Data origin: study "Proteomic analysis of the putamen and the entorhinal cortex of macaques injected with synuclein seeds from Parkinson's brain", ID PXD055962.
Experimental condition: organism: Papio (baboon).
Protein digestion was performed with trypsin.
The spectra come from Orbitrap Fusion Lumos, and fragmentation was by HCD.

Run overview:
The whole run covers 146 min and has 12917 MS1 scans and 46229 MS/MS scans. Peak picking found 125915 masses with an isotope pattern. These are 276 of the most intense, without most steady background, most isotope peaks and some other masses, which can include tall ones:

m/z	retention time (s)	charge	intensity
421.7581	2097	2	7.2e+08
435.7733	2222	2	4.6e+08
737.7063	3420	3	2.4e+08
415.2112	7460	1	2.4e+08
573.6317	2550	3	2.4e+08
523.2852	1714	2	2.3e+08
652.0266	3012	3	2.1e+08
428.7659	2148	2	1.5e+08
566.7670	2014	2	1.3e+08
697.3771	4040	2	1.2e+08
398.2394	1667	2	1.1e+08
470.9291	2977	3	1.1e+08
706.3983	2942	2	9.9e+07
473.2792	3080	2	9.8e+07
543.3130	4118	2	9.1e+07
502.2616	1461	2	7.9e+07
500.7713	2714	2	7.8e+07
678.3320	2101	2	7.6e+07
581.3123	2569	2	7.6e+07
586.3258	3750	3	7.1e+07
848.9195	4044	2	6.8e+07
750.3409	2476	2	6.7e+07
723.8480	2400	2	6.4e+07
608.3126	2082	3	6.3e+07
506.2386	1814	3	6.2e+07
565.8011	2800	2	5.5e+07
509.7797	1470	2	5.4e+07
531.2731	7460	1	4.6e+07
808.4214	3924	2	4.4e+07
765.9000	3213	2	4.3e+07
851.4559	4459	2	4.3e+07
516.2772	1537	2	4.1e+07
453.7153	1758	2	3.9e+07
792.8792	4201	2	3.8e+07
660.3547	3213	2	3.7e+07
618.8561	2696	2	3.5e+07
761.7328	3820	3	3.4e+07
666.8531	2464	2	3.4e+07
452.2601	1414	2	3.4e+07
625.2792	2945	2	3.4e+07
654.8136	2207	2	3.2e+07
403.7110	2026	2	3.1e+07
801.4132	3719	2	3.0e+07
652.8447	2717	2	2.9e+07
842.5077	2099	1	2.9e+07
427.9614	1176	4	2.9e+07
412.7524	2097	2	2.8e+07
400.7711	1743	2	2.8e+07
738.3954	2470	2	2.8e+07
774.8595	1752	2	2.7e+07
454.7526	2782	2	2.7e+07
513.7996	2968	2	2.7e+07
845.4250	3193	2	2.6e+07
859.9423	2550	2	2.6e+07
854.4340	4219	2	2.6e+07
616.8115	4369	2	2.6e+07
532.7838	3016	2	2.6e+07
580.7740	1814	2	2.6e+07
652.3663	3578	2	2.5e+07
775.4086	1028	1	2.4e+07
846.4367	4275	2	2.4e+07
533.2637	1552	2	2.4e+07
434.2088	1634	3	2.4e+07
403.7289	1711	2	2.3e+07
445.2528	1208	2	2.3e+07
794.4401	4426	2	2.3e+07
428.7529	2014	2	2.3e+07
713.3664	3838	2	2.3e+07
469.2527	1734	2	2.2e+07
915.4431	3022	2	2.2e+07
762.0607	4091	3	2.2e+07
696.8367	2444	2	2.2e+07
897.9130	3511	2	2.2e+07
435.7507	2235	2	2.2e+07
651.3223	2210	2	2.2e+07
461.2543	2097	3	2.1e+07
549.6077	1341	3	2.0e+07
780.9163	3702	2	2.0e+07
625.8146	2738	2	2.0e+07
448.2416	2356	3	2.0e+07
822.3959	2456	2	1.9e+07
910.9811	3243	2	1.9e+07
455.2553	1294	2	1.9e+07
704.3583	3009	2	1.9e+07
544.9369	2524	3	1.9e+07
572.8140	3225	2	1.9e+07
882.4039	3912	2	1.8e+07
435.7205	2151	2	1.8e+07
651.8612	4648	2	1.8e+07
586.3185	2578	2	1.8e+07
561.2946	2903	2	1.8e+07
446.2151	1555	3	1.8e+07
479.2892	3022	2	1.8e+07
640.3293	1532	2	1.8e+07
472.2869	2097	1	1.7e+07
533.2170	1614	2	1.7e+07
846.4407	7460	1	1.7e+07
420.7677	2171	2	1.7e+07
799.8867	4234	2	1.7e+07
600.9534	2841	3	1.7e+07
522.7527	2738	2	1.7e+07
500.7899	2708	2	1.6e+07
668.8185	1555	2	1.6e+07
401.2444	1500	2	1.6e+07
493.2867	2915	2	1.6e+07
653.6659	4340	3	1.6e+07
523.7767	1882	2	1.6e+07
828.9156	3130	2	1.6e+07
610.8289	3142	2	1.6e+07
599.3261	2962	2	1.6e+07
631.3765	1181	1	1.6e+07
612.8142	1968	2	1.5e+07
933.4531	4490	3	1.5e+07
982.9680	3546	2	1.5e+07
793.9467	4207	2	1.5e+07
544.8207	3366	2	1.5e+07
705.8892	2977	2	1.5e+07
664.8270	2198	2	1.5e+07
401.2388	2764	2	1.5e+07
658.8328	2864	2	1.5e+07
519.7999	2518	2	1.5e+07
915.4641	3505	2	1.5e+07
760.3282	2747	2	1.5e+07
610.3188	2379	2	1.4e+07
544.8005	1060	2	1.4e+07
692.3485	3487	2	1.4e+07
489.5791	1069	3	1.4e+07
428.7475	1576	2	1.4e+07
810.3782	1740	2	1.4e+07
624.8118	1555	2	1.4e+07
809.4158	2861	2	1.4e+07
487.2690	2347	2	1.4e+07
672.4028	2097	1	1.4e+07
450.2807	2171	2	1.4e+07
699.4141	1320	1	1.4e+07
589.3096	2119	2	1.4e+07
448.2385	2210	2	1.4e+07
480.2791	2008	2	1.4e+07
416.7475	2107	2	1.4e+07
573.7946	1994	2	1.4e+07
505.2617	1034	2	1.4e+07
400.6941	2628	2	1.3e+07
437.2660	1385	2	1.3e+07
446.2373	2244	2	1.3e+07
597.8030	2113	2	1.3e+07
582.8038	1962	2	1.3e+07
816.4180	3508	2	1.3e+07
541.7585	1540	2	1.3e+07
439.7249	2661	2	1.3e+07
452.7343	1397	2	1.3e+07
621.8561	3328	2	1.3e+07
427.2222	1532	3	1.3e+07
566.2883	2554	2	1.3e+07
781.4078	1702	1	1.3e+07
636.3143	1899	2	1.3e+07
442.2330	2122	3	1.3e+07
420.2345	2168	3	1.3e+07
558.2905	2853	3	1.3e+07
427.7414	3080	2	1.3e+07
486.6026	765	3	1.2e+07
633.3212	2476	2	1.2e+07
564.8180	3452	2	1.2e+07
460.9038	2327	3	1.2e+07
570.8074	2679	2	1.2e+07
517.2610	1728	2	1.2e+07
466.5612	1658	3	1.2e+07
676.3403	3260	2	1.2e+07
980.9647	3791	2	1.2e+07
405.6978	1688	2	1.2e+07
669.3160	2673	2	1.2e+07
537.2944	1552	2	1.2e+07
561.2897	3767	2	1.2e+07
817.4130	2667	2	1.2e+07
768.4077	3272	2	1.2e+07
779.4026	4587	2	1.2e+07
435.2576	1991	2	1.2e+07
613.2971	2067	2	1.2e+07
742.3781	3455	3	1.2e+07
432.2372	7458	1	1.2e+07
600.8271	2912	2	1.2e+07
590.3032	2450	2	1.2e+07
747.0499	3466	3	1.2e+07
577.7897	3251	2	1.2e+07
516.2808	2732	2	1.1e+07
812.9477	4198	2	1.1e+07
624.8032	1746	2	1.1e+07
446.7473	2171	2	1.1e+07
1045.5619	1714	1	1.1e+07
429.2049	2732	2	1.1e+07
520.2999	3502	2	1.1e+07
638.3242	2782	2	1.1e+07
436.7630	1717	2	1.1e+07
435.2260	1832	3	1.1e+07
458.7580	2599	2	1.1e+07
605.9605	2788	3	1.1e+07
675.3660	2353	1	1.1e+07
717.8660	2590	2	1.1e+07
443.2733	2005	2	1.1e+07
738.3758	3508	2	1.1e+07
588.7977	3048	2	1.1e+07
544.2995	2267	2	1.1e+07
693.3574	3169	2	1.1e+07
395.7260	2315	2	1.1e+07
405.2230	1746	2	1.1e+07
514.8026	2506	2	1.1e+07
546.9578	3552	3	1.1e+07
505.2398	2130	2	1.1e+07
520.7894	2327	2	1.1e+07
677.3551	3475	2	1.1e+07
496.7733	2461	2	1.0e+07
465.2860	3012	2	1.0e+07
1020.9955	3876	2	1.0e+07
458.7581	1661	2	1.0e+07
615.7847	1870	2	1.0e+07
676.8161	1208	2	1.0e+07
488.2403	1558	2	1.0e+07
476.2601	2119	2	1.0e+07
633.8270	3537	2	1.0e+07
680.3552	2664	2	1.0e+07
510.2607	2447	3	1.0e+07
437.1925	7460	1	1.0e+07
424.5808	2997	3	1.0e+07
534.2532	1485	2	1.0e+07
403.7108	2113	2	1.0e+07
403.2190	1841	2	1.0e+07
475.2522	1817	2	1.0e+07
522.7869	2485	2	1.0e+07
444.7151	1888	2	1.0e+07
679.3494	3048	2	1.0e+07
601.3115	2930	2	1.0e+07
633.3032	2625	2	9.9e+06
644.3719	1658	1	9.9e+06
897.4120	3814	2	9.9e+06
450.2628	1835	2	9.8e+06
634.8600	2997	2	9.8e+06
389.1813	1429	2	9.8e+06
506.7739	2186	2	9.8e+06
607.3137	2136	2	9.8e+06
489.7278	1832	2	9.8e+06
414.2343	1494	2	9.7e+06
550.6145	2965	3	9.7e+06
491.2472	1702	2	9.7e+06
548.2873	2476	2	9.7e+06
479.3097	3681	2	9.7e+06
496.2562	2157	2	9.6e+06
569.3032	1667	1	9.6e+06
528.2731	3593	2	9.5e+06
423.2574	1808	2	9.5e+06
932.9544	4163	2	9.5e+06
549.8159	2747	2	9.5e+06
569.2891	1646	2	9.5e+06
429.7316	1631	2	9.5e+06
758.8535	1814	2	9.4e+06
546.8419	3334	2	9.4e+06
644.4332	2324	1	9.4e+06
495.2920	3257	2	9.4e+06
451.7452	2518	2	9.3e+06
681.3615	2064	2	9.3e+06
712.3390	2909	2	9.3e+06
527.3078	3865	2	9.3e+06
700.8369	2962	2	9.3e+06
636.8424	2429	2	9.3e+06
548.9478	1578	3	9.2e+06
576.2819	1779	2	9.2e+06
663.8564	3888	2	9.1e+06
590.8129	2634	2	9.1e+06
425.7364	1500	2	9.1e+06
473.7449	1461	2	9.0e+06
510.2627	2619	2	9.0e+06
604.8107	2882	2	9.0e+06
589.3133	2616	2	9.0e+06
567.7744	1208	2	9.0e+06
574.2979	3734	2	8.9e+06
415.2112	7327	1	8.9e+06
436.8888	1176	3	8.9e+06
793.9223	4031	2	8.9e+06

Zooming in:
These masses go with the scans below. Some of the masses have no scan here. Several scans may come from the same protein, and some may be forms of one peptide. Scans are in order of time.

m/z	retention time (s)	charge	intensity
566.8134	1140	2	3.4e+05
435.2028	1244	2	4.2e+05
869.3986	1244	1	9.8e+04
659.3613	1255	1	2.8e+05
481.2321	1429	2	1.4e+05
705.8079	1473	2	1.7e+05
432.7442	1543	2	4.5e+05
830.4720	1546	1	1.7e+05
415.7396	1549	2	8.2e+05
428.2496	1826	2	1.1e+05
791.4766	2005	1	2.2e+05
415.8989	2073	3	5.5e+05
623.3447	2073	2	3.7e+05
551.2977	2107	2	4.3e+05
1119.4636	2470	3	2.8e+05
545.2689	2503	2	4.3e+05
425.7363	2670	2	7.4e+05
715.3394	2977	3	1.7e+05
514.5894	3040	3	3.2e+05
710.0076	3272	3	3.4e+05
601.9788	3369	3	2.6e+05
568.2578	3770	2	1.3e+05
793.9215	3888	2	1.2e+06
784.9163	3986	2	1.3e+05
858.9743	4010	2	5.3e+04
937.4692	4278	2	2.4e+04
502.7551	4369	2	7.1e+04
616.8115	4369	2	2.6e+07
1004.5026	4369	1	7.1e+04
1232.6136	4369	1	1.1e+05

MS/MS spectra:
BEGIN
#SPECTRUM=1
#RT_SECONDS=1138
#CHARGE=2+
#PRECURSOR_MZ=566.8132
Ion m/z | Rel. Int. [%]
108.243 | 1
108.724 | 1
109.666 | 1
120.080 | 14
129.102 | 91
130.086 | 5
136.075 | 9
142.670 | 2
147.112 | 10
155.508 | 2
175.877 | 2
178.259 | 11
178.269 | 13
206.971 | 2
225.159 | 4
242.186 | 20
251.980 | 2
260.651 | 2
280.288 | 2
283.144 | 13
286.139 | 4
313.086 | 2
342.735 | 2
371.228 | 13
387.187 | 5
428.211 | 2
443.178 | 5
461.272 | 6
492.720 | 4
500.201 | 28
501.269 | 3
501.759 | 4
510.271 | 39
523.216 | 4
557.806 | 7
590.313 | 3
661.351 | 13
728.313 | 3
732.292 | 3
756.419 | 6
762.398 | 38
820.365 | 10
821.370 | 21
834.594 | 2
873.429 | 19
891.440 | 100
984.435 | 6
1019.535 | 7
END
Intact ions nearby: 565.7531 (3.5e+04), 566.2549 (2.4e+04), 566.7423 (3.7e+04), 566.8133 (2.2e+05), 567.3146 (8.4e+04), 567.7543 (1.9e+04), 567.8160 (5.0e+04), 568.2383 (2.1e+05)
Ranked matches:
* LKETAENSLK [99%]
Annotated peaks: 129.10 (y1-H2O), 130.09 (y1-NH3), 147.11 (y1), 225.16 (b2-NH3), 242.19 (b2), 371.23 (b3), 428.21 (b8-H2O++), 461.27 (y4), 501.27 (y9-H2O++), 501.76 (y9-NH3++), 510.27 (y9++), 557.81 (prec-H2O++), 590.31 (y5), 661.35 (y6), 762.40 (y7), 873.43 (b8), 891.44 (y8), 1019.54 (y9)

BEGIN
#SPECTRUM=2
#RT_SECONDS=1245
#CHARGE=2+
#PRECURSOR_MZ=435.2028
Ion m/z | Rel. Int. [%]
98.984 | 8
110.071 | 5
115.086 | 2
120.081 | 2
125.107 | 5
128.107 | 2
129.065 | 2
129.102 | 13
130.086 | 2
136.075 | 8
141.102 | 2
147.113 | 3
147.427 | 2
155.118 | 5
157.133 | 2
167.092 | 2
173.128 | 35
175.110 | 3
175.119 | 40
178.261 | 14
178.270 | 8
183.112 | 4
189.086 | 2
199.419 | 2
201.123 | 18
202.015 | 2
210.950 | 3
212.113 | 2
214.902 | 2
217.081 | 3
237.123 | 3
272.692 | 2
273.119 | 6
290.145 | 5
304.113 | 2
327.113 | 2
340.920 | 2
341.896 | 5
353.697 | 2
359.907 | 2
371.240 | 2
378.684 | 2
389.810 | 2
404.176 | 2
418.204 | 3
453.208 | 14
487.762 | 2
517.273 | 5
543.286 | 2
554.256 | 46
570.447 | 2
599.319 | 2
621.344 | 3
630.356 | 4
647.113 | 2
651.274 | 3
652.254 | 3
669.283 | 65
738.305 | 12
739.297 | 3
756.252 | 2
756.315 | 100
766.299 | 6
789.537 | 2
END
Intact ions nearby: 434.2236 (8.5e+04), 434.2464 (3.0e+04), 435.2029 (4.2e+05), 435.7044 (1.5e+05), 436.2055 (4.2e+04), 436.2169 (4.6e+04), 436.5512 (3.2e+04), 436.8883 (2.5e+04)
Ranked matches:
* LSDTYDR [99%]
Annotated peaks: 136.08 (immonium Y), 173.13 (a2), 175.12 (y1), 183.11 (b2-H2O), 189.09 (int DT-CO), 201.12 (b2), 217.08 (int DT), 273.12 (y2-NH3), 290.15 (y2), 304.11 (int SDT), 453.21 (y3), 554.26 (y4), 651.27 (y5-H2O), 652.25 (y5-NH3), 669.28 (y5), 738.31 (y6-H2O), 756.32 (y6)

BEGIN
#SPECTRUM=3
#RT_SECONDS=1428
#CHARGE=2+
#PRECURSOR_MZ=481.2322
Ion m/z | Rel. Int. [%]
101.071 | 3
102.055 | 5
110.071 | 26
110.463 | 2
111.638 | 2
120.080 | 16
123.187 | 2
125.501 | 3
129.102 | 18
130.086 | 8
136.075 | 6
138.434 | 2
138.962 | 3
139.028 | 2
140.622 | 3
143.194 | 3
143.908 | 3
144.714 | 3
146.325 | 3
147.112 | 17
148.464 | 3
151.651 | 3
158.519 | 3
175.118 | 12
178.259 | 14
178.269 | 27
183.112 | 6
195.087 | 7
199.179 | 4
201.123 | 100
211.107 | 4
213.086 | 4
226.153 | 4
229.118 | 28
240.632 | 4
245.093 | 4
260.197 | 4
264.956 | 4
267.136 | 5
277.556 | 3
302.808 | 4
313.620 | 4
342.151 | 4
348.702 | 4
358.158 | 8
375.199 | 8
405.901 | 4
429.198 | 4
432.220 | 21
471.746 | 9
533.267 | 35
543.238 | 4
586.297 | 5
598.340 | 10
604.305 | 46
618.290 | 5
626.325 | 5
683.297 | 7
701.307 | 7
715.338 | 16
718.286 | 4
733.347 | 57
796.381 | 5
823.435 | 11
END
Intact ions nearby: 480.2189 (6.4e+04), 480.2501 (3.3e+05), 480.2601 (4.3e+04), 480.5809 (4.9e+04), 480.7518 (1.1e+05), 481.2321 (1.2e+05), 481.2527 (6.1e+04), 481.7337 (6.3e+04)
Ranked matches:
* DLEATGAER [99%]
Annotated peaks: 102.06 (immonium E), 175.12 (y1), 201.12 (a2), 211.11 (b2-H2O), 229.12 (b2), 267.14 (y5++), 358.16 (b3), 375.20 (y3), 429.20 (b4), 432.22 (y4), 533.27 (y5), 586.30 (y6-H2O), 604.31 (y6), 715.34 (y7-H2O), 733.35 (y7)

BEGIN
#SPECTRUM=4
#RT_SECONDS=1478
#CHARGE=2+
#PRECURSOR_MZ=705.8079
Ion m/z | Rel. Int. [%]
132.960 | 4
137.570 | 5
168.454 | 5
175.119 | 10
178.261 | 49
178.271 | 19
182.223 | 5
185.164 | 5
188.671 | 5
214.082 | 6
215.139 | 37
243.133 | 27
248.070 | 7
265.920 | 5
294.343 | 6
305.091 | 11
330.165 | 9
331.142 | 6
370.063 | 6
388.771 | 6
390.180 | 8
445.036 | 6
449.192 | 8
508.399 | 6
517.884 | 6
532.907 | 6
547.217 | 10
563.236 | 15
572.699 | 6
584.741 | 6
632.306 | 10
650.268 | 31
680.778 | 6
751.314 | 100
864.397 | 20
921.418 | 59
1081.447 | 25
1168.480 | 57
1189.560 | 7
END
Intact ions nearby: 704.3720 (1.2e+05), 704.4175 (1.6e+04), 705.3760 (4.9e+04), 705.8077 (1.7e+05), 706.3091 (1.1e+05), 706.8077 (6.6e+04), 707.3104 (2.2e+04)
Ranked matches:
* LESC[Carbamidomethyl]GITSNNC[Carbamidomethyl]R [99%]
Annotated peaks: 175.12 (y1), 215.14 (a2), 243.13 (b2), 248.07 (int SC[Carbamidomethyl]), 305.09 (int SC[Carbamidomethyl]G), 330.17 (b3), 331.14 (int C[Carbamidomethyl]GI), 449.19 (y3), 547.22 (b5), 563.24 (y4), 584.74 (y10++), 650.27 (y5), 751.31 (y6), 864.40 (y7), 921.42 (y8), 1081.45 (y9), 1168.48 (y10)

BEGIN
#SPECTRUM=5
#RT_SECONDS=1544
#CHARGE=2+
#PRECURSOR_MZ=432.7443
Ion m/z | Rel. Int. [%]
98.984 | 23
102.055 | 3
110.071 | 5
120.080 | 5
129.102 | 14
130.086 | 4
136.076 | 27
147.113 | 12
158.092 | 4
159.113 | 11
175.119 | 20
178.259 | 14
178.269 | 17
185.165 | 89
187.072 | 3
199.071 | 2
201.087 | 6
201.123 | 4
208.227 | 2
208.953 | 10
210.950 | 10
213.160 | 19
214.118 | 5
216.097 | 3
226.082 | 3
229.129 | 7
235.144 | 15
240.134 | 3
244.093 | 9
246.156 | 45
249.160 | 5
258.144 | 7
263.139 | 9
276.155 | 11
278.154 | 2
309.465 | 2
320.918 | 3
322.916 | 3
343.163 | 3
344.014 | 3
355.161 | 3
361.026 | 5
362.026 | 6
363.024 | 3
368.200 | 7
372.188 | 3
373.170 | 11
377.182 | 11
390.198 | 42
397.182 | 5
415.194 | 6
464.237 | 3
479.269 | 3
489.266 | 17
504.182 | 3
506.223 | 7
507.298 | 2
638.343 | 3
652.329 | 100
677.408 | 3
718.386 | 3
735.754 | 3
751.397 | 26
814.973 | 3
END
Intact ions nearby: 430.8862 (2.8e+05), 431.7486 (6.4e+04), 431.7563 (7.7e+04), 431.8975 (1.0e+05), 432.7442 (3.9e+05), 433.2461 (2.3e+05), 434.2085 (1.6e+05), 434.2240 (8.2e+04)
Ranked matches:
* IVYVNEK [99%]
Annotated peaks: 102.06 (immonium E), 129.10 (y1-H2O), 130.09 (y1-NH3), 136.08 (immonium Y), 147.11 (y1), 185.17 (a2), 213.16 (b2), 214.12 (int VN), 216.10 (int NE-CO), 226.08 (int NE-H2O), 235.14 (int VY-CO), 244.09 (int NE), 258.14 (y2-H2O), 263.14 (int VY), 276.16 (y2), 343.16 (int VNE), 372.19 (y3-H2O), 373.17 (y3-NH3), 377.18 (int YVN), 390.20 (y3), 489.27 (y4), 506.22 (int YVNE), 652.33 (y5), 751.40 (y6)

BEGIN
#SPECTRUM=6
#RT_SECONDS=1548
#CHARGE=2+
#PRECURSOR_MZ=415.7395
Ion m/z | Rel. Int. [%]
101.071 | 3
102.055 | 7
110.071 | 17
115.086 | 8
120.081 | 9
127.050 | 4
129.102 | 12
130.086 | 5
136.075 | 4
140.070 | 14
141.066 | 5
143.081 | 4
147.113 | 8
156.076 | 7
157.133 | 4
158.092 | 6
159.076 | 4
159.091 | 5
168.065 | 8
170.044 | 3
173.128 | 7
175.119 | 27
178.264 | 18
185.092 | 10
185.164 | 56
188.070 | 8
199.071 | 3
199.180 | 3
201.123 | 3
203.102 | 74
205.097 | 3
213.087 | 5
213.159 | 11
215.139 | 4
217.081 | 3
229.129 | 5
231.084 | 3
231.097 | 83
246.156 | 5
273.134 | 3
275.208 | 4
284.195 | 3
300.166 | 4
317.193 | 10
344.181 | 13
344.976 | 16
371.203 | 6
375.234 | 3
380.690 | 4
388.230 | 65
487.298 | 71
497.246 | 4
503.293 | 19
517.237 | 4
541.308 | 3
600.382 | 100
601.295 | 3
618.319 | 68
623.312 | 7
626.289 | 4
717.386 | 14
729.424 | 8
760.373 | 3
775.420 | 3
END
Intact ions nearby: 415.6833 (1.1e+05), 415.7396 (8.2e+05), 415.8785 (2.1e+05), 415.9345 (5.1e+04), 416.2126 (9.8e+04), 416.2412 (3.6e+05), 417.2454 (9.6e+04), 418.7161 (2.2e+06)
Ranked matches:
* TELVAAAR [99%]
Annotated peaks: 102.06 (immonium E), 115.09 (int AA-CO), 143.08 (int AA), 158.09 (y1-NH3), 175.12 (y1), 185.16 (int LV-CO), 203.10 (a2), 213.09 (b2-H2O), 213.16 (int LV), 229.13 (y2-NH3), 231.10 (b2), 246.16 (y2), 284.20 (int LVA), 300.17 (y3-NH3), 317.19 (y3), 344.18 (b3), 371.20 (y4-NH3), 388.23 (y4), 487.30 (y5), 600.38 (y6), 729.42 (y7)

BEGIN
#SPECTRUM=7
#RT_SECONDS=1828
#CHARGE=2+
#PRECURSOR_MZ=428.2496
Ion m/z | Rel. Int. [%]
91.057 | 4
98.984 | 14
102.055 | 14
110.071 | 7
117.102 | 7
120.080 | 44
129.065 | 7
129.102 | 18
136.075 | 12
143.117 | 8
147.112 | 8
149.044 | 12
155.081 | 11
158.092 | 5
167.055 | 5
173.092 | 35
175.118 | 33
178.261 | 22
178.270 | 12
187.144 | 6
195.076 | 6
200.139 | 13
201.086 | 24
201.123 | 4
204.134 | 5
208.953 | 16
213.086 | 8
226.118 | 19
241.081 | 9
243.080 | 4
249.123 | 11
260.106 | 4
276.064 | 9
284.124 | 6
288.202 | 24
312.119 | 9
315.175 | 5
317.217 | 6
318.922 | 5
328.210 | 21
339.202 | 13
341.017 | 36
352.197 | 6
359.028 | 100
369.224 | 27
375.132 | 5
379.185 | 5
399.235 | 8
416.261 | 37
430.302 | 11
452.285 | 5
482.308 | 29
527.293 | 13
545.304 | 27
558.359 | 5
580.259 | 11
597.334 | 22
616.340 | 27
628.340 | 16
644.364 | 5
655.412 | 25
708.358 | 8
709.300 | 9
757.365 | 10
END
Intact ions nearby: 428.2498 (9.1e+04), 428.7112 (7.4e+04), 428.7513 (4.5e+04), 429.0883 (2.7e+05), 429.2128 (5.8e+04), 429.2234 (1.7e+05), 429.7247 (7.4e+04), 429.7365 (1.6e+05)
Ranked matches:
* AEPQILGK [90%]
Annotated peaks: 102.06 (immonium E), 129.10 (y1-H2O), 147.11 (y1), 173.09 (a2), 201.09 (b2), 204.13 (y2), 317.22 (y3), 328.21 (y6++), 430.30 (y4), 558.36 (y5), 655.41 (y6)

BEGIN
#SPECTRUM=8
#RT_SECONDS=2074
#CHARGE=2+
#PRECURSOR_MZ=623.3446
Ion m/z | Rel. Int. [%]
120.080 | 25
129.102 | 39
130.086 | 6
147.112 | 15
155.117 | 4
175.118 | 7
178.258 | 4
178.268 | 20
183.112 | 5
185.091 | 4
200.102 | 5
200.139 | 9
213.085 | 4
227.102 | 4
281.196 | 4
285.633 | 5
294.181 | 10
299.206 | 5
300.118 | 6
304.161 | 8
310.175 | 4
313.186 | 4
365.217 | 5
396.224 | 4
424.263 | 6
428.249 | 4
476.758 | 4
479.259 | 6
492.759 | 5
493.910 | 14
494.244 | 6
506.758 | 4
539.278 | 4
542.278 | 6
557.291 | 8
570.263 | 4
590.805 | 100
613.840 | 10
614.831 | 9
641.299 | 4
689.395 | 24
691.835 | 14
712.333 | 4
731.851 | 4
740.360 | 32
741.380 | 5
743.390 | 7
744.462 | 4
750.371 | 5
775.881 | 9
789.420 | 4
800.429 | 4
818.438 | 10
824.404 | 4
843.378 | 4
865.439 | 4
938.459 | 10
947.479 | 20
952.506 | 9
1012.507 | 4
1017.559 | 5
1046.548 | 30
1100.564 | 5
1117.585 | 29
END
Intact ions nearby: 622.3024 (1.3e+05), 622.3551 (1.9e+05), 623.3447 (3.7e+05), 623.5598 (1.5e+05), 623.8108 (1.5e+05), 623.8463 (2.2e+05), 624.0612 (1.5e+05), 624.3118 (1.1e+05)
Ranked matches:
* KAVEEPLNAFK [99%]
Annotated peaks: 120.08 (immonium F), 129.10 (y1-H2O), 130.09 (y1-NH3), 147.11 (y1), 183.11 (b2-NH3), 200.14 (b2), 281.20 (b3-H2O), 294.18 (y2), 299.21 (b3), 365.22 (y3), 396.22 (int PLNA), 428.25 (b4), 476.76 (b9++), 479.26 (y4), 539.28 (b5-H2O), 557.29 (b5), 614.83 (prec-NH3++), 689.40 (y6), 800.43 (y7-H2O), 818.44 (y7), 947.48 (y8), 952.51 (b9), 1046.55 (y9), 1100.56 (y10-NH3), 1117.59 (y10)
Likely interfering peptide: KFEEFQTDMAAHEER (3+, m/z 623.28): 175.12 (y1), 304.16 (y2), 570.26 (y4), 641.30 (y5), 712.33 (y6), 843.38 (y7)

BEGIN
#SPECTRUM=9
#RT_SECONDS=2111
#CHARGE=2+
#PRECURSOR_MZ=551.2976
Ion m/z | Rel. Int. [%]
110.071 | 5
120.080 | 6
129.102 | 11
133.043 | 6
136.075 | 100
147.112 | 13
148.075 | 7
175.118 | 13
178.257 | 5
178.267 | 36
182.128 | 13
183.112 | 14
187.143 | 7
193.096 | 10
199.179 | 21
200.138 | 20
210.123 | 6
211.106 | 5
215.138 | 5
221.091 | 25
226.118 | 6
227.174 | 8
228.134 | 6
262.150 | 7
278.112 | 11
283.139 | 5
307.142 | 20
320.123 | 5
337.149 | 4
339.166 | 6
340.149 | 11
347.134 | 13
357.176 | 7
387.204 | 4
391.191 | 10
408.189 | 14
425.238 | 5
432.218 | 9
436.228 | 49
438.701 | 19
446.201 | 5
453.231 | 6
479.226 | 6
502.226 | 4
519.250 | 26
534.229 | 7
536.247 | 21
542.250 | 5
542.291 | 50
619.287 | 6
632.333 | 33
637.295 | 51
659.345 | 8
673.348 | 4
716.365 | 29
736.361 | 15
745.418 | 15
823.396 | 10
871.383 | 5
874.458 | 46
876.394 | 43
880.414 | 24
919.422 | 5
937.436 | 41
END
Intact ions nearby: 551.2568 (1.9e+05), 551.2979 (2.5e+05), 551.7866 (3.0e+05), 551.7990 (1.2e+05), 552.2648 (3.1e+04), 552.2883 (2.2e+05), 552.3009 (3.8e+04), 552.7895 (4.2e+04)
Ranked matches:
* QVEILQESR [99%]
Annotated peaks: 175.12 (y1), 200.14 (a2), 210.12 (b2-H2O), 211.11 (b2-NH3), 228.13 (b2), 262.15 (y2), 339.17 (b3-H2O), 340.15 (b3-NH3), 357.18 (b3), 391.19 (y3), 453.23 (b4-NH3), 502.23 (y4-NH3), 519.25 (y4), 542.29 (prec-H2O++), 632.33 (y5), 745.42 (y6), 874.46 (y7)
Likely interfering peptide: LLC[Carbamidomethyl]GGGIAADR (2+, m/z 551.79): 227.17 (b2), 387.20 (b3), 432.22 (y4), 659.35 (y7), 716.37 (y8), 876.39 (y9)

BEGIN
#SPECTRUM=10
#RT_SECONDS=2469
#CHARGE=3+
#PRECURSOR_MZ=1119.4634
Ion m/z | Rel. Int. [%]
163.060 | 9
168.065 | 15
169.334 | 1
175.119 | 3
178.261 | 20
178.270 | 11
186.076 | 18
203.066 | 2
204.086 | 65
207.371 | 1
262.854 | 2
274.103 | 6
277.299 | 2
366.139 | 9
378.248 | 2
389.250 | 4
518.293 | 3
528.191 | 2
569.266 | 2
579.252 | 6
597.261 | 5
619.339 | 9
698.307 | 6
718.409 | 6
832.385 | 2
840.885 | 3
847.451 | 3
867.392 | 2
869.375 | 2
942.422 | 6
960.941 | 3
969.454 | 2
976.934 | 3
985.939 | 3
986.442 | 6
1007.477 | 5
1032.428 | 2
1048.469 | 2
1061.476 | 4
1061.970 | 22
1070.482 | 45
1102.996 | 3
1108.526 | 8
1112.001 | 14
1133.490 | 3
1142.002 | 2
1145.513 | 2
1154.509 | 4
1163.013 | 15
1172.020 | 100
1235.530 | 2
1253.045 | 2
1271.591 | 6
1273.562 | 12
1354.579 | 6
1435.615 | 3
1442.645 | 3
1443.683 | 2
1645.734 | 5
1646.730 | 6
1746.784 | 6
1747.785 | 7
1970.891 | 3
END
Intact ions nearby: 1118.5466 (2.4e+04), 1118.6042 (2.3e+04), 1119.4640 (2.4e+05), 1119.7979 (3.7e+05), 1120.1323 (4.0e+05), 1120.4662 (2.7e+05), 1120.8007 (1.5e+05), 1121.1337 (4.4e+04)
Ranked matches:
* SDAVSHTGN[Glycan:HexNAc2Hex5]YTC[Carbamidomethyl]EVTELTR [90%]
Annotated peaks: 168.07 (ox HexNAc-2H2O), 175.12 (y1), 186.08 (ox HexNAc-H2O), 203.07 (b2), 204.09 (ox HexNAc), 274.10 (b3), 366.14 (ox HexHexNAc), 389.25 (y3), 518.29 (y4), 528.19 (ox Hex2HexNAc), 569.27 (a6), 579.25 (b6-H2O), 597.26 (b6), 619.34 (y5), 698.31 (b7), 718.41 (y6), 840.89 (y14++), 847.45 (y7), 869.38 (b9), 960.94 (y17-NH3++), 969.45 (y17++), 1007.48 (y8), 1032.43 (b10), 1070.48 (Y0++), 1108.53 (y9), 1133.49 (b11), 1172.02 (Y1++), 1271.59 (y10), 1273.56 (Y2++), 1354.58 (Y3++), 1435.62 (Y4++), 1442.65 (y12)

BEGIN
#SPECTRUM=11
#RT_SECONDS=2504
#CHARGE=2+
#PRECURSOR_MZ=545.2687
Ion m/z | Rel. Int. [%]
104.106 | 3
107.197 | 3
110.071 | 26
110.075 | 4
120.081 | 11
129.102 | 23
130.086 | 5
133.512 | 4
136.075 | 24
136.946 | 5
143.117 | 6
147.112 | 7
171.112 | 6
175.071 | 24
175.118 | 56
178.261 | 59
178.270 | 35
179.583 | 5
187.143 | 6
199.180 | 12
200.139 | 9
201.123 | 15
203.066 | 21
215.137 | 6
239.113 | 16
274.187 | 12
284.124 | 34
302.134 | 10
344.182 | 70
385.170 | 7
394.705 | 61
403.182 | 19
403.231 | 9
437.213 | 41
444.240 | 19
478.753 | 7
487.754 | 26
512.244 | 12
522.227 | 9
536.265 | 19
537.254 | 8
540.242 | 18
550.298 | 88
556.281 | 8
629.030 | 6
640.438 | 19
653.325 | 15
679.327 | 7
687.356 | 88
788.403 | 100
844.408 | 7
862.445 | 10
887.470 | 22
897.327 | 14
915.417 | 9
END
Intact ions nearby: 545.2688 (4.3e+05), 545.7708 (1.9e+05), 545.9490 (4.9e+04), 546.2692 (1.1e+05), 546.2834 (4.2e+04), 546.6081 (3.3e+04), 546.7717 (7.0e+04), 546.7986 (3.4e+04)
Ranked matches:
* DSVTHLFDR [99%]
Annotated peaks: 110.07 (immonium H), 120.08 (immonium F), 175.07 (a2), 175.12 (y1), 201.12 (int VT), 203.07 (b2), 239.11 (int TH), 284.12 (b3-H2O), 302.13 (b3), 344.18 (y5++), 385.17 (b4-H2O), 394.71 (y6++), 403.18 (b4), 437.21 (y3), 444.24 (y7++), 478.75 (y8-H2O++), 487.75 (y8++), 512.24 (a5), 522.23 (b5-H2O), 536.27 (prec-H2O++), 540.24 (b5), 550.30 (y4), 653.33 (b6), 687.36 (y5), 788.40 (y6), 887.47 (y7), 915.42 (b8)

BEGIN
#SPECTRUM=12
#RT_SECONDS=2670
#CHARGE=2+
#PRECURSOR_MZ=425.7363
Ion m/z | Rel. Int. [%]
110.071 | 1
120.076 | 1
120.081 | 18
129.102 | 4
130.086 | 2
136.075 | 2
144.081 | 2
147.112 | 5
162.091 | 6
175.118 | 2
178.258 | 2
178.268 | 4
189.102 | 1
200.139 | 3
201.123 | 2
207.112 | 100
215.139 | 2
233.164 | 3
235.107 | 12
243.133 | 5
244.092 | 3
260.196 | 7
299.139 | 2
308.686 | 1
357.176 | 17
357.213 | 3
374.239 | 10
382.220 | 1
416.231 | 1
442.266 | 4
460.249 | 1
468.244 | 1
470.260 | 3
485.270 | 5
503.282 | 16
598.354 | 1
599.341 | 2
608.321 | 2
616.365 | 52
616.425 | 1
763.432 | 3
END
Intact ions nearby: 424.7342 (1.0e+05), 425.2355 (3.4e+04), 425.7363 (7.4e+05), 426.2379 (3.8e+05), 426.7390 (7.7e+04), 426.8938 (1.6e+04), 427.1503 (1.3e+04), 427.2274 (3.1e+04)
Ranked matches:
* SFLENLK [99%]
Annotated peaks: 120.08 (immonium F), 129.10 (y1-H2O), 130.09 (y1-NH3), 147.11 (y1), 207.11 (a2), 215.14 (int LE-CO), 235.11 (b2), 243.13 (int LE), 244.09 (int EN), 260.20 (y2), 308.69 (y5++), 357.18 (int LEN), 357.21 (y3-NH3), 374.24 (y3), 382.22 (y6++), 470.26 (int LENL), 485.27 (y4-H2O), 503.28 (y4), 598.35 (y5-H2O), 599.34 (y5-NH3), 616.37 (y5), 763.43 (y6)

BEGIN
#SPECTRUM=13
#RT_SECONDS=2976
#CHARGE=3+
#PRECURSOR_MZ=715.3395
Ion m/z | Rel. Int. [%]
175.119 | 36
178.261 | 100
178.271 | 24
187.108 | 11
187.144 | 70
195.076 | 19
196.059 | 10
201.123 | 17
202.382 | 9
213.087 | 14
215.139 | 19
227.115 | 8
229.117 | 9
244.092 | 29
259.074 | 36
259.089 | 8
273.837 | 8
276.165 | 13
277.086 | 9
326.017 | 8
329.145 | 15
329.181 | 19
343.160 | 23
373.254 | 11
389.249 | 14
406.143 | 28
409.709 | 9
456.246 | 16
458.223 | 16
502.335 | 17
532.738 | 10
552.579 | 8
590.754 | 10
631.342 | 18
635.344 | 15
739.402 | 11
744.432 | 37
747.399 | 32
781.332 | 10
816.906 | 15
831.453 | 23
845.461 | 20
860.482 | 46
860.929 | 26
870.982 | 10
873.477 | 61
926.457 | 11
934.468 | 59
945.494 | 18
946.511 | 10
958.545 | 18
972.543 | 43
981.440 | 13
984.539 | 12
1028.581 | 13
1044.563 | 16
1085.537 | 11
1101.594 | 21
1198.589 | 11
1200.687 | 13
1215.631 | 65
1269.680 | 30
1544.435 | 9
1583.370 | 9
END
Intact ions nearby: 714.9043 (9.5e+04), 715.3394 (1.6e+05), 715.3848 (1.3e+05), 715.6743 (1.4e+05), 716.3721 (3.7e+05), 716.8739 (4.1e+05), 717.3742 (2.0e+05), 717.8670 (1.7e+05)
Ranked matches:
* EM[Oxidation]FAQDHPQVNSLEEVVR [99%]
Annotated peaks: 175.12 (y1), 213.09 (b2-CH4SO), 259.07 (b2-H2O), 277.09 (b2), 373.25 (y3), 406.14 (b3-H2O), 631.34 (y5), 635.34 (y11++), 744.43 (y6), 816.91 (y14-NH3++), 831.45 (y7), 860.93 (y15++), 934.47 (y16++), 945.49 (y8), 1044.56 (y9), 1269.68 (y11)

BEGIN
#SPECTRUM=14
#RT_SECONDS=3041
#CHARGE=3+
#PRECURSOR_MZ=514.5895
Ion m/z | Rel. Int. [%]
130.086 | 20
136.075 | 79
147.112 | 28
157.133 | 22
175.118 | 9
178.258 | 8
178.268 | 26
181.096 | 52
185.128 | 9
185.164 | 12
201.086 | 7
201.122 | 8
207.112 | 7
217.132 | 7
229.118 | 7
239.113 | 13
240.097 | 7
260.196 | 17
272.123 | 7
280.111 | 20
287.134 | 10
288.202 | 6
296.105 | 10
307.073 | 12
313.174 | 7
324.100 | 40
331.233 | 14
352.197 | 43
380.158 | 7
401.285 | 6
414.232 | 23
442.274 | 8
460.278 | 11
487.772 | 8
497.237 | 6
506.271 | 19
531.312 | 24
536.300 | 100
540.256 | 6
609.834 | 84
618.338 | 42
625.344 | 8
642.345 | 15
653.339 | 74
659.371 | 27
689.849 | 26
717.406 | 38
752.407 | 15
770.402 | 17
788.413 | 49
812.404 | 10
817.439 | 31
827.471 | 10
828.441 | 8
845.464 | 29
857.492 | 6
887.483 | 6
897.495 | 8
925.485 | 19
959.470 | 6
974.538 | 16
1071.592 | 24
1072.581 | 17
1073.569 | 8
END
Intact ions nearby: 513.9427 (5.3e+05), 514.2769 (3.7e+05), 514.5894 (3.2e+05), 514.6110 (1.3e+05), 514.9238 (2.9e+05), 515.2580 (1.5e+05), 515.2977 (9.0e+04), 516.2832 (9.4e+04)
Ranked matches:
* YC[Carbamidomethyl]FPFGRPEGALK [98%]
Annotated peaks: 130.09 (y1-NH3), 136.08 (immonium Y), 147.11 (y1), 260.20 (y2), 296.11 (a2), 324.10 (b2), 331.23 (y3), 487.77 (y9++), 536.30 (y10++), 609.83 (y11++), 689.85 (y12++), 827.47 (y8), 974.54 (y9), 1071.59 (y10)
Likely interfering peptide: THLPGFVEQAEALK (3+, m/z 513.94): 239.11 (b2), 352.20 (b3), 460.28 (y4), 506.27 (b5), 531.31 (y5), 653.34 (b6), 659.37 (y6), 752.41 (b7), 788.41 (y7), 887.48 (y8)

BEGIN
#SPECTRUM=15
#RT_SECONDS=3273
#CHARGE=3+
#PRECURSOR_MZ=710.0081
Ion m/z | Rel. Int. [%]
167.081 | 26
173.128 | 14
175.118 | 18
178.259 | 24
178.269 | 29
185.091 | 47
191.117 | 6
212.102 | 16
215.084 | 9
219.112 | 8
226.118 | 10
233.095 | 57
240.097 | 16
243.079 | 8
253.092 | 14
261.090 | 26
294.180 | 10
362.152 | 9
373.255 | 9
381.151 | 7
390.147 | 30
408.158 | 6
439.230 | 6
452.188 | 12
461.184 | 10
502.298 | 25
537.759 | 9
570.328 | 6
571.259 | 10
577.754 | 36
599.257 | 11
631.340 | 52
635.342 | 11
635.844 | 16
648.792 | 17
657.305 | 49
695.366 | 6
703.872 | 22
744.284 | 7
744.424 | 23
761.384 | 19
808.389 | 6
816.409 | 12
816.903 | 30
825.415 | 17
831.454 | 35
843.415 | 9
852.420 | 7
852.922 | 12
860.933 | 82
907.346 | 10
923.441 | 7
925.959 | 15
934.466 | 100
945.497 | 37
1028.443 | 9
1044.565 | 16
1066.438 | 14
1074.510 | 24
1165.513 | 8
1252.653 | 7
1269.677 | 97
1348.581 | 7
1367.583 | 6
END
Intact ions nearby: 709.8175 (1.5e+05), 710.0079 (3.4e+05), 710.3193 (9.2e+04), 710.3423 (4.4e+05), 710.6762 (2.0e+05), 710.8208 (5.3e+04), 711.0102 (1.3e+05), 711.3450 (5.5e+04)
Compared with scan 13, this peptide measures about 15.99 Da lighter. The peaks in common include scan 13's y6, y7, y8, y9, y11, y11++, y15++ and y16++. Moved by the same mass: scan 13's b2 to 261.09.
Ranked matches:
* EMFAQDHPQVNSLEEVVR [99%]
Annotated peaks: 175.12 (y1), 191.12 (int FA-CO), 219.11 (int FA), 226.12 (int PQ), 233.10 (a2), 243.08 (b2-H2O), 253.09 (int DH), 261.09 (b2), 373.26 (y3), 381.15 (int QDH), 390.15 (b3-H2O), 408.16 (b3), 439.23 (int PQVN), 452.19 (int AQDH), 461.18 (b4-H2O), 502.30 (y4), 631.34 (y5), 635.34 (y11++), 635.84 (y11++ M+1), 703.87 (y12++), 744.42 (y6), 761.38 (y13++), 816.41 (y14-H2O++), 816.90 (y14-NH3++), 825.42 (y14++), 831.45 (y7), 852.42 (y15-NH3++), 852.92 (y15-NH3++ M+1), 860.93 (y15++), 925.96 (y16-NH3++), 934.47 (y16++), 945.50 (y8), 1044.57 (y9), 1066.44 (b9-H2O), 1165.51 (b10-H2O), 1252.65 (y11-NH3), 1269.68 (y11)

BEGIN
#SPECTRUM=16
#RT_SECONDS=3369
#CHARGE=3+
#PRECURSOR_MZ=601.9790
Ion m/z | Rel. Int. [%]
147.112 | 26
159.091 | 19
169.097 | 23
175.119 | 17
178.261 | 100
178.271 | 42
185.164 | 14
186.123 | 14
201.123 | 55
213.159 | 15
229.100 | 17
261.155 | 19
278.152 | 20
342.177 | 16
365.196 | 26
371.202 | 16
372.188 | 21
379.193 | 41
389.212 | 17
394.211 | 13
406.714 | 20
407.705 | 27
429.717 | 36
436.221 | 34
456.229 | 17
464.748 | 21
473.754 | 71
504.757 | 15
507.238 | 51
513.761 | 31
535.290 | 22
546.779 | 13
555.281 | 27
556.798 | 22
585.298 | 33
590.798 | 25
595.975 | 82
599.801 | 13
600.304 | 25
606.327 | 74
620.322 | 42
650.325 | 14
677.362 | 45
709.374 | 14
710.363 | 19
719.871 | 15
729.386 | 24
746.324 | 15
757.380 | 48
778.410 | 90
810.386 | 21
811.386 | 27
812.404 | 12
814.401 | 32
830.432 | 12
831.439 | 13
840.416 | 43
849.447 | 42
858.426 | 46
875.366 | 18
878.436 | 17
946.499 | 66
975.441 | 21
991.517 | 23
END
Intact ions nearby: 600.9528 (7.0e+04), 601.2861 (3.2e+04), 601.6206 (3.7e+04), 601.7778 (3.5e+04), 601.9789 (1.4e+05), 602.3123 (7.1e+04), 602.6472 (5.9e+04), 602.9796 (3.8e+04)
Ranked matches:
* C[Pyro-carbamidomethyl]IIHLHTPATAAVSAMK [70%]
Annotated peaks: 147.11 (y1), 169.10 (int PA), 229.10 (a2), 278.15 (y2), 379.19 (b6++), 429.72 (b7++), 436.22 (y4), 464.75 (y10-H2O++), 473.75 (y10++), 504.76 (b9-H2O++), 507.24 (b4), 513.76 (b9++), 535.29 (y5), 555.28 (b10-H2O++), 590.80 (b11-H2O++), 595.98 (prec-H2O+++), 599.80 (b11++), 606.33 (y6), 620.32 (b5), 677.36 (y7), 729.39 (a6), 757.38 (b6), 778.41 (y8), 830.43 (a7), 831.44 (y9-H2O), 840.42 (b7-H2O), 849.45 (y9), 858.43 (b7), 946.50 (y10)

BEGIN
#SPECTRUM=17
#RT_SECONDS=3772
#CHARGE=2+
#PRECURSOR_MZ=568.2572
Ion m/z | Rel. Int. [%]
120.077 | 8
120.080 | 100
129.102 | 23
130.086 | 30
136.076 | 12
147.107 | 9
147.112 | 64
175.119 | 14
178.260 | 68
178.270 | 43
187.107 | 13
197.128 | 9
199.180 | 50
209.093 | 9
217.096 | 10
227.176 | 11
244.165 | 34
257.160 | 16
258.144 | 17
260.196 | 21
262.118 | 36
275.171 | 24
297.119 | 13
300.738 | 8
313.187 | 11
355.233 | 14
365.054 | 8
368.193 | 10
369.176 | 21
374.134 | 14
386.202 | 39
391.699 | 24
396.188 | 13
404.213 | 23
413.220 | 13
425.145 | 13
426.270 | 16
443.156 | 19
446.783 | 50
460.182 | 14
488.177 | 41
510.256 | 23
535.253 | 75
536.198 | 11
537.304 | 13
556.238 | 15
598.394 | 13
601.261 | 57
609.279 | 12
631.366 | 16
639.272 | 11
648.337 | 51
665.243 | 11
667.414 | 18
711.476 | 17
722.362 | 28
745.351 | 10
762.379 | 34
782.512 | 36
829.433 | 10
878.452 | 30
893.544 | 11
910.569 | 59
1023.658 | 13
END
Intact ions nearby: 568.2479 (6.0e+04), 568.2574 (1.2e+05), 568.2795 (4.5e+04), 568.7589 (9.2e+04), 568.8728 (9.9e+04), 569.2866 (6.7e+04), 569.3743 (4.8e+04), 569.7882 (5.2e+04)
Ranked matches:
* [Gln->pyro-Glu]-QDFNLMEQK [99%]
Annotated peaks: 120.08 (immonium F), 129.10 (y1-H2O), 130.09 (y1-NH3), 147.11 (y1), 257.16 (y2-H2O), 258.14 (y2-NH3), 275.17 (y2), 374.13 (b3), 386.20 (y3-H2O), 404.21 (y3), 460.18 (a4), 488.18 (b4), 535.25 (y4), 601.26 (b5), 648.34 (y5), 745.35 (y6-NH3), 762.38 (y6)
Likely interfering peptide: ILQAIQLLPK (2+, m/z 568.87): 227.18 (b2), 244.17 (y2), 355.23 (b3), 426.27 (b4), 598.39 (y5), 667.41 (b6), 711.48 (y6), 782.51 (y7), 910.57 (y8), 1023.66 (y9)

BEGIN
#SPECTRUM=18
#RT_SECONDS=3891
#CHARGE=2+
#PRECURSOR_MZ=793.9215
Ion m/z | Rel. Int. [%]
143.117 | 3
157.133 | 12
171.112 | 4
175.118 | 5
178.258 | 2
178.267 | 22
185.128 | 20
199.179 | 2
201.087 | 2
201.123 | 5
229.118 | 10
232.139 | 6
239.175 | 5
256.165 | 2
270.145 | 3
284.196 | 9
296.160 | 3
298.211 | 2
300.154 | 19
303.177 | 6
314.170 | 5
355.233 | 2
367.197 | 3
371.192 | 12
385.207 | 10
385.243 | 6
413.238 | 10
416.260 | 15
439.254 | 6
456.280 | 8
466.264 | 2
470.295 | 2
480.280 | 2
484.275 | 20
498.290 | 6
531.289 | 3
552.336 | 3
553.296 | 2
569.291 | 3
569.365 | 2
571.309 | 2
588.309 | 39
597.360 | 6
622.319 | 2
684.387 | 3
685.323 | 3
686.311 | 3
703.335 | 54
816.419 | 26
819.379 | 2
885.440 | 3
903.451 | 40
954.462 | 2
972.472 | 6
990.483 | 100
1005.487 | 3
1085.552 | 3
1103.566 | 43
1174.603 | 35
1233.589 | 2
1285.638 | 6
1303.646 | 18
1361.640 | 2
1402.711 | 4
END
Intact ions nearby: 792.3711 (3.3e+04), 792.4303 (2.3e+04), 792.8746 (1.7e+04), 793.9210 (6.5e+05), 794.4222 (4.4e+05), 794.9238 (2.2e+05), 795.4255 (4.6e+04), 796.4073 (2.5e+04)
Ranked matches:
* LAVEALSSLDGDLAGR [99%]
Annotated peaks: 143.12 (int AV-CO), 157.13 (a2), 171.11 (int AV), 175.12 (y1), 185.13 (b2), 201.09 (int EA), 201.12 (int LS), 229.12 (int VE), 232.14 (y2), 284.20 (b3), 296.16 (int EAL-H2O), 300.15 (int AVE), 303.18 (y3), 314.17 (int EAL), 371.19 (int AVEA), 385.24 (a4), 413.24 (b4), 416.26 (y4), 456.28 (a5), 466.26 (b5-H2O), 484.28 (b5), 531.29 (y5), 569.37 (a6), 588.31 (y6), 597.36 (b6), 684.39 (b7), 685.32 (y7-H2O), 686.31 (y7-NH3), 703.34 (y7), 816.42 (y8), 885.44 (y9-H2O), 903.45 (y9), 972.47 (y10-H2O), 990.48 (y10), 1085.55 (y11-H2O), 1103.57 (y11), 1174.60 (y12), 1285.64 (y13-H2O), 1303.65 (y13), 1402.71 (y14)

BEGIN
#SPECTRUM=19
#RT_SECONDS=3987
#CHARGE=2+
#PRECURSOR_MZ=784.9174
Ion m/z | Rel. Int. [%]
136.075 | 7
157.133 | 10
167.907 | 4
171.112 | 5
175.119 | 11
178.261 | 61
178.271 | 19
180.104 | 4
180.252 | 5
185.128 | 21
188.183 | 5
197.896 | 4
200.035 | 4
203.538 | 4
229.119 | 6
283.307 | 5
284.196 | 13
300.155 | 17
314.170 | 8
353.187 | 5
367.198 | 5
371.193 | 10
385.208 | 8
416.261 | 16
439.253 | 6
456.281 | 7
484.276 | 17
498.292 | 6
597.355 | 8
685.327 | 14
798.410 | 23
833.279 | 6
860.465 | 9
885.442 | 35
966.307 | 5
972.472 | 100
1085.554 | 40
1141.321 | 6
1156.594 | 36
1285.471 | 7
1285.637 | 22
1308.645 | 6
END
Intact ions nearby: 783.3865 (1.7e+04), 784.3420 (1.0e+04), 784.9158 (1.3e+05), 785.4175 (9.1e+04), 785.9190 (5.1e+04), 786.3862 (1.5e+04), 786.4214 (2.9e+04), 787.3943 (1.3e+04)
Ranked matches:
* LAVEALSSLD[Dehydrated]GDLAGR [45%]
* LAVEALSSLDGD[Dehydrated]LAGR [45%]
The site of the modification is ambiguous.
Annotated peaks, taking the likeliest candidate: 157.13 (a2), 171.11 (int AV), 175.12 (y1), 185.13 (b2), 229.12 (int VE), 284.20 (b3), 300.16 (int AVE), 314.17 (int EAL), 371.19 (int AVEA), 416.26 (y4), 456.28 (a5), 484.28 (b5), 597.36 (b6), 685.33 (y7), 798.41 (y8), 885.44 (y9), 972.47 (y10), 1085.55 (y11), 1156.59 (y12), 1285.64 (y13)

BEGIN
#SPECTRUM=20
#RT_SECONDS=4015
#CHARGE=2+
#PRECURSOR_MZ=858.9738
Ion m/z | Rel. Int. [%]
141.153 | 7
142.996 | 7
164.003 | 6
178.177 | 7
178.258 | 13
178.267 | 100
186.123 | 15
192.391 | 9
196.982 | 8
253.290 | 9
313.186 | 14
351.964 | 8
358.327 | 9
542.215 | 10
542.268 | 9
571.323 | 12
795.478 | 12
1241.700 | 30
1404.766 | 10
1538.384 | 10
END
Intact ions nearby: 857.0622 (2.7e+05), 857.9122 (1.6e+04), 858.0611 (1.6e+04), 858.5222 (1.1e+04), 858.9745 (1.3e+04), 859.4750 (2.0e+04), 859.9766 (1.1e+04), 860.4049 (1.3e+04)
Ranked matches:
* NVVYPLYQLGGPQLR [60%]
Annotated peaks: 186.12 (a2), 313.19 (b3), 1241.70 (y11), 1404.77 (y12)

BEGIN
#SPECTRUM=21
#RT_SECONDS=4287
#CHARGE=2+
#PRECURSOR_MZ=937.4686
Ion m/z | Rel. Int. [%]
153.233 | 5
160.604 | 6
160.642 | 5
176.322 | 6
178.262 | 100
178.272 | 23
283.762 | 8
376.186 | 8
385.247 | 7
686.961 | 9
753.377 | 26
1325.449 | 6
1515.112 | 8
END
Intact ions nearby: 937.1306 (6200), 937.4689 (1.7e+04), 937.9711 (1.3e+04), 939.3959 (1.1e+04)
Ranked matches:
* DLFVANVQSFPPAPEDK [60%]
Annotated peaks: 376.19 (b3), 753.38 (y7)

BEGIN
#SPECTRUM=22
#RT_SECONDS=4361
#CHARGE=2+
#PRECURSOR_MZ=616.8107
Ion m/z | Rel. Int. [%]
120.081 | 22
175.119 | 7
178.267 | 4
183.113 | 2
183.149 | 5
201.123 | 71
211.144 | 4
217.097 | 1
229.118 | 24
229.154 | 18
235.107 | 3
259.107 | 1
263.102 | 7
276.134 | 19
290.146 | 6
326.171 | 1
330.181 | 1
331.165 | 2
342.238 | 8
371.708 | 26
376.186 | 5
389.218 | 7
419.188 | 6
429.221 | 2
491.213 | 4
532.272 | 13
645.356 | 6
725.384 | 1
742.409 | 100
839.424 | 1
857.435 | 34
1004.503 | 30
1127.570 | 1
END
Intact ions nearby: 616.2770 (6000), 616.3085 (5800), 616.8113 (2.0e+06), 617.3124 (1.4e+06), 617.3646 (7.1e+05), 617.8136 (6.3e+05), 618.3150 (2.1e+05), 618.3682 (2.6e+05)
Ranked matches:
* DLFDPIIEDR [99%]
Annotated peaks: 120.08 (immonium F), 175.12 (y1), 183.15 (int PI-CO), 201.12 (a2), 211.14 (int PI), 229.12 (b2), 235.11 (int FD-CO), 263.10 (int FD), 290.15 (y2), 326.17 (int DPI), 371.71 (y6++), 376.19 (b3), 419.19 (y3), 429.22 (y7++), 491.21 (b4), 532.27 (y4), 645.36 (y5), 725.38 (y6-NH3), 742.41 (y6), 839.42 (y7-H2O), 857.44 (y7), 1004.50 (y8)

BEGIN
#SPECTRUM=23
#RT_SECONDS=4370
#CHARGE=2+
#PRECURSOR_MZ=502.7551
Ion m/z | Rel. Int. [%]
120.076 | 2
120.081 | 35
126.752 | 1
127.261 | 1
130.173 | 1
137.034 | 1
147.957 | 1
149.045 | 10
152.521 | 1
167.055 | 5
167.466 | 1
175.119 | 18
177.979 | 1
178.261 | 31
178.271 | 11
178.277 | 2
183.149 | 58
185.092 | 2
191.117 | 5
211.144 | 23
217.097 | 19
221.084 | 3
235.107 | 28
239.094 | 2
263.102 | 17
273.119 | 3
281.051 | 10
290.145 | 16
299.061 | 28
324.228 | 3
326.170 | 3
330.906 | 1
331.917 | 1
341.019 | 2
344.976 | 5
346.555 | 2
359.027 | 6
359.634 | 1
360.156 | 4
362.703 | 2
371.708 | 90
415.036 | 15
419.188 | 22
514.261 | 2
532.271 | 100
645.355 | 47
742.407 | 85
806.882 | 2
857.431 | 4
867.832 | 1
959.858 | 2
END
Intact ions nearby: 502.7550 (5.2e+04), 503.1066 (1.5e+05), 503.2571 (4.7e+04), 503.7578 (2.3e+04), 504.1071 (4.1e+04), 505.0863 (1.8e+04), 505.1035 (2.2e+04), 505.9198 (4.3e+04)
Relative to scan 22, this peptide measures about 228.11 Da lighter. The two peak together, so the shorter may have broken off the longer in the ion source. The peaks in common include scan 22's y1, y2, y3, y4, y5, y6, y6++ and y7. Moved by the same mass: scan 22's b4 to 263.10 (b2 here).
Ranked matches:
* FDPIIEDR [99%]
Annotated peaks: 120.08 (immonium F), 175.12 (y1), 183.15 (int PI-CO), 211.14 (int PI), 235.11 (a2), 263.10 (b2), 273.12 (y2-NH3), 290.15 (y2), 324.23 (int PII), 326.17 (int DPI), 360.16 (b3), 362.70 (y6-H2O++), 371.71 (y6++), 419.19 (y3), 514.26 (y4-H2O), 532.27 (y4), 645.36 (y5), 742.41 (y6), 857.43 (y7)

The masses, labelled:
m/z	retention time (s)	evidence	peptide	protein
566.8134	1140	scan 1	LKETAENSLK	HSPH1
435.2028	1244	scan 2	LSDTYDR	PBLD
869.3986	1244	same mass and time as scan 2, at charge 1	LSDTYDR	PBLD
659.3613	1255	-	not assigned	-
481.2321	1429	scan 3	DLEATGAER	GPRIN1
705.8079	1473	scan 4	LESC[Carbamidomethyl]GITSNNC[Carbamidomethyl]R	RNH1
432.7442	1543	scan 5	IVYVNEK	CPE
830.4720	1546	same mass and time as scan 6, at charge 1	TELVAAAR	TTYH1
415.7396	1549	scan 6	TELVAAAR	TTYH1
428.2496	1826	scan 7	AEPQILGK	GPRIN1
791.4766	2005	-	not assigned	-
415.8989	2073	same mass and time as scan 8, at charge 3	KAVEEPLNAFK	CD47
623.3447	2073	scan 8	KAVEEPLNAFK	CD47
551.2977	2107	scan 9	QVEILQESR	TBCA
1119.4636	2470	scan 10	SDAVSHTGN[Glycan:HexNAc2Hex5]YTC[Carbamidomethyl]EVTELTR	CD47
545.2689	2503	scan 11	DSVTHLFDR	VAT1L
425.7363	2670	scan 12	SFLENLK	PBLD
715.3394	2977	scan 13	EM[Oxidation]FAQDHPQVNSLEEVVR	ME3
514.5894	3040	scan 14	YC[Carbamidomethyl]FPFGRPEGALK	Calcium-dependent secretion activator 1 (A0A2I3MN36)
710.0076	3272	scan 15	EMFAQDHPQVNSLEEVVR	ME3
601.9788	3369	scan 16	C[Pyro-carbamidomethyl]IIHLHTPATAAVSAMK (uncertain)	ADD2, if the peptide is right
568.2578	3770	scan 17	[Gln->pyro-Glu]-QDFNLMEQK	ADD2
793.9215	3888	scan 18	LAVEALSSLDGDLAGR	CKB
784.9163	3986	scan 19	LAVEALSSLD[Dehydrated]GDLAGR (site uncertain)	CKB
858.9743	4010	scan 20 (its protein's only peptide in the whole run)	NVVYPLYQLGGPQLR (uncertain)	Large ribosomal subunit protein uL23m (A0A2I3LQT2), if the peptide is right (rests on one peptide)
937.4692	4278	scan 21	DLFVANVQSFPPAPEDK (uncertain)	ARRB1, if the peptide is right
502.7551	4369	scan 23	FDPIIEDR	CKB
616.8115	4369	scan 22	DLFDPIIEDR	CKB
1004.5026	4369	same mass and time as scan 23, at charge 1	FDPIIEDR	CKB
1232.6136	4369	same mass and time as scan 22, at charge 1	DLFDPIIEDR	CKB

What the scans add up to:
- Scans 2 and 12: 2 peptides of Phenazine biosynthesis-like domain-containing protein (PBLD, A0A096P534, Papio anubis). These scans cover residues 165-178 of its 288 residues.
- Scans 3 and 7: 2 peptides of G protein regulated inducer of neurite outgrowth 1 (GPRIN1, A0A096NAL5, Papio anubis). These scans cover residues 185-192 and 768-776 of its 1013 residues.
- Scans 8 and 10: 2 peptides of Leukocyte surface antigen CD47 (CD47, A0A096NQZ6, Papio anubis). These scans cover residues 103-121 and 304-314 of its 323 residues.
- Scans 18, 19, 22 and 23: 3 peptides of Creatine kinase B-type (CKB, A0A096NJY5, Papio anubis). These scans cover residues 99-108 and 169-184 of its 393 residues.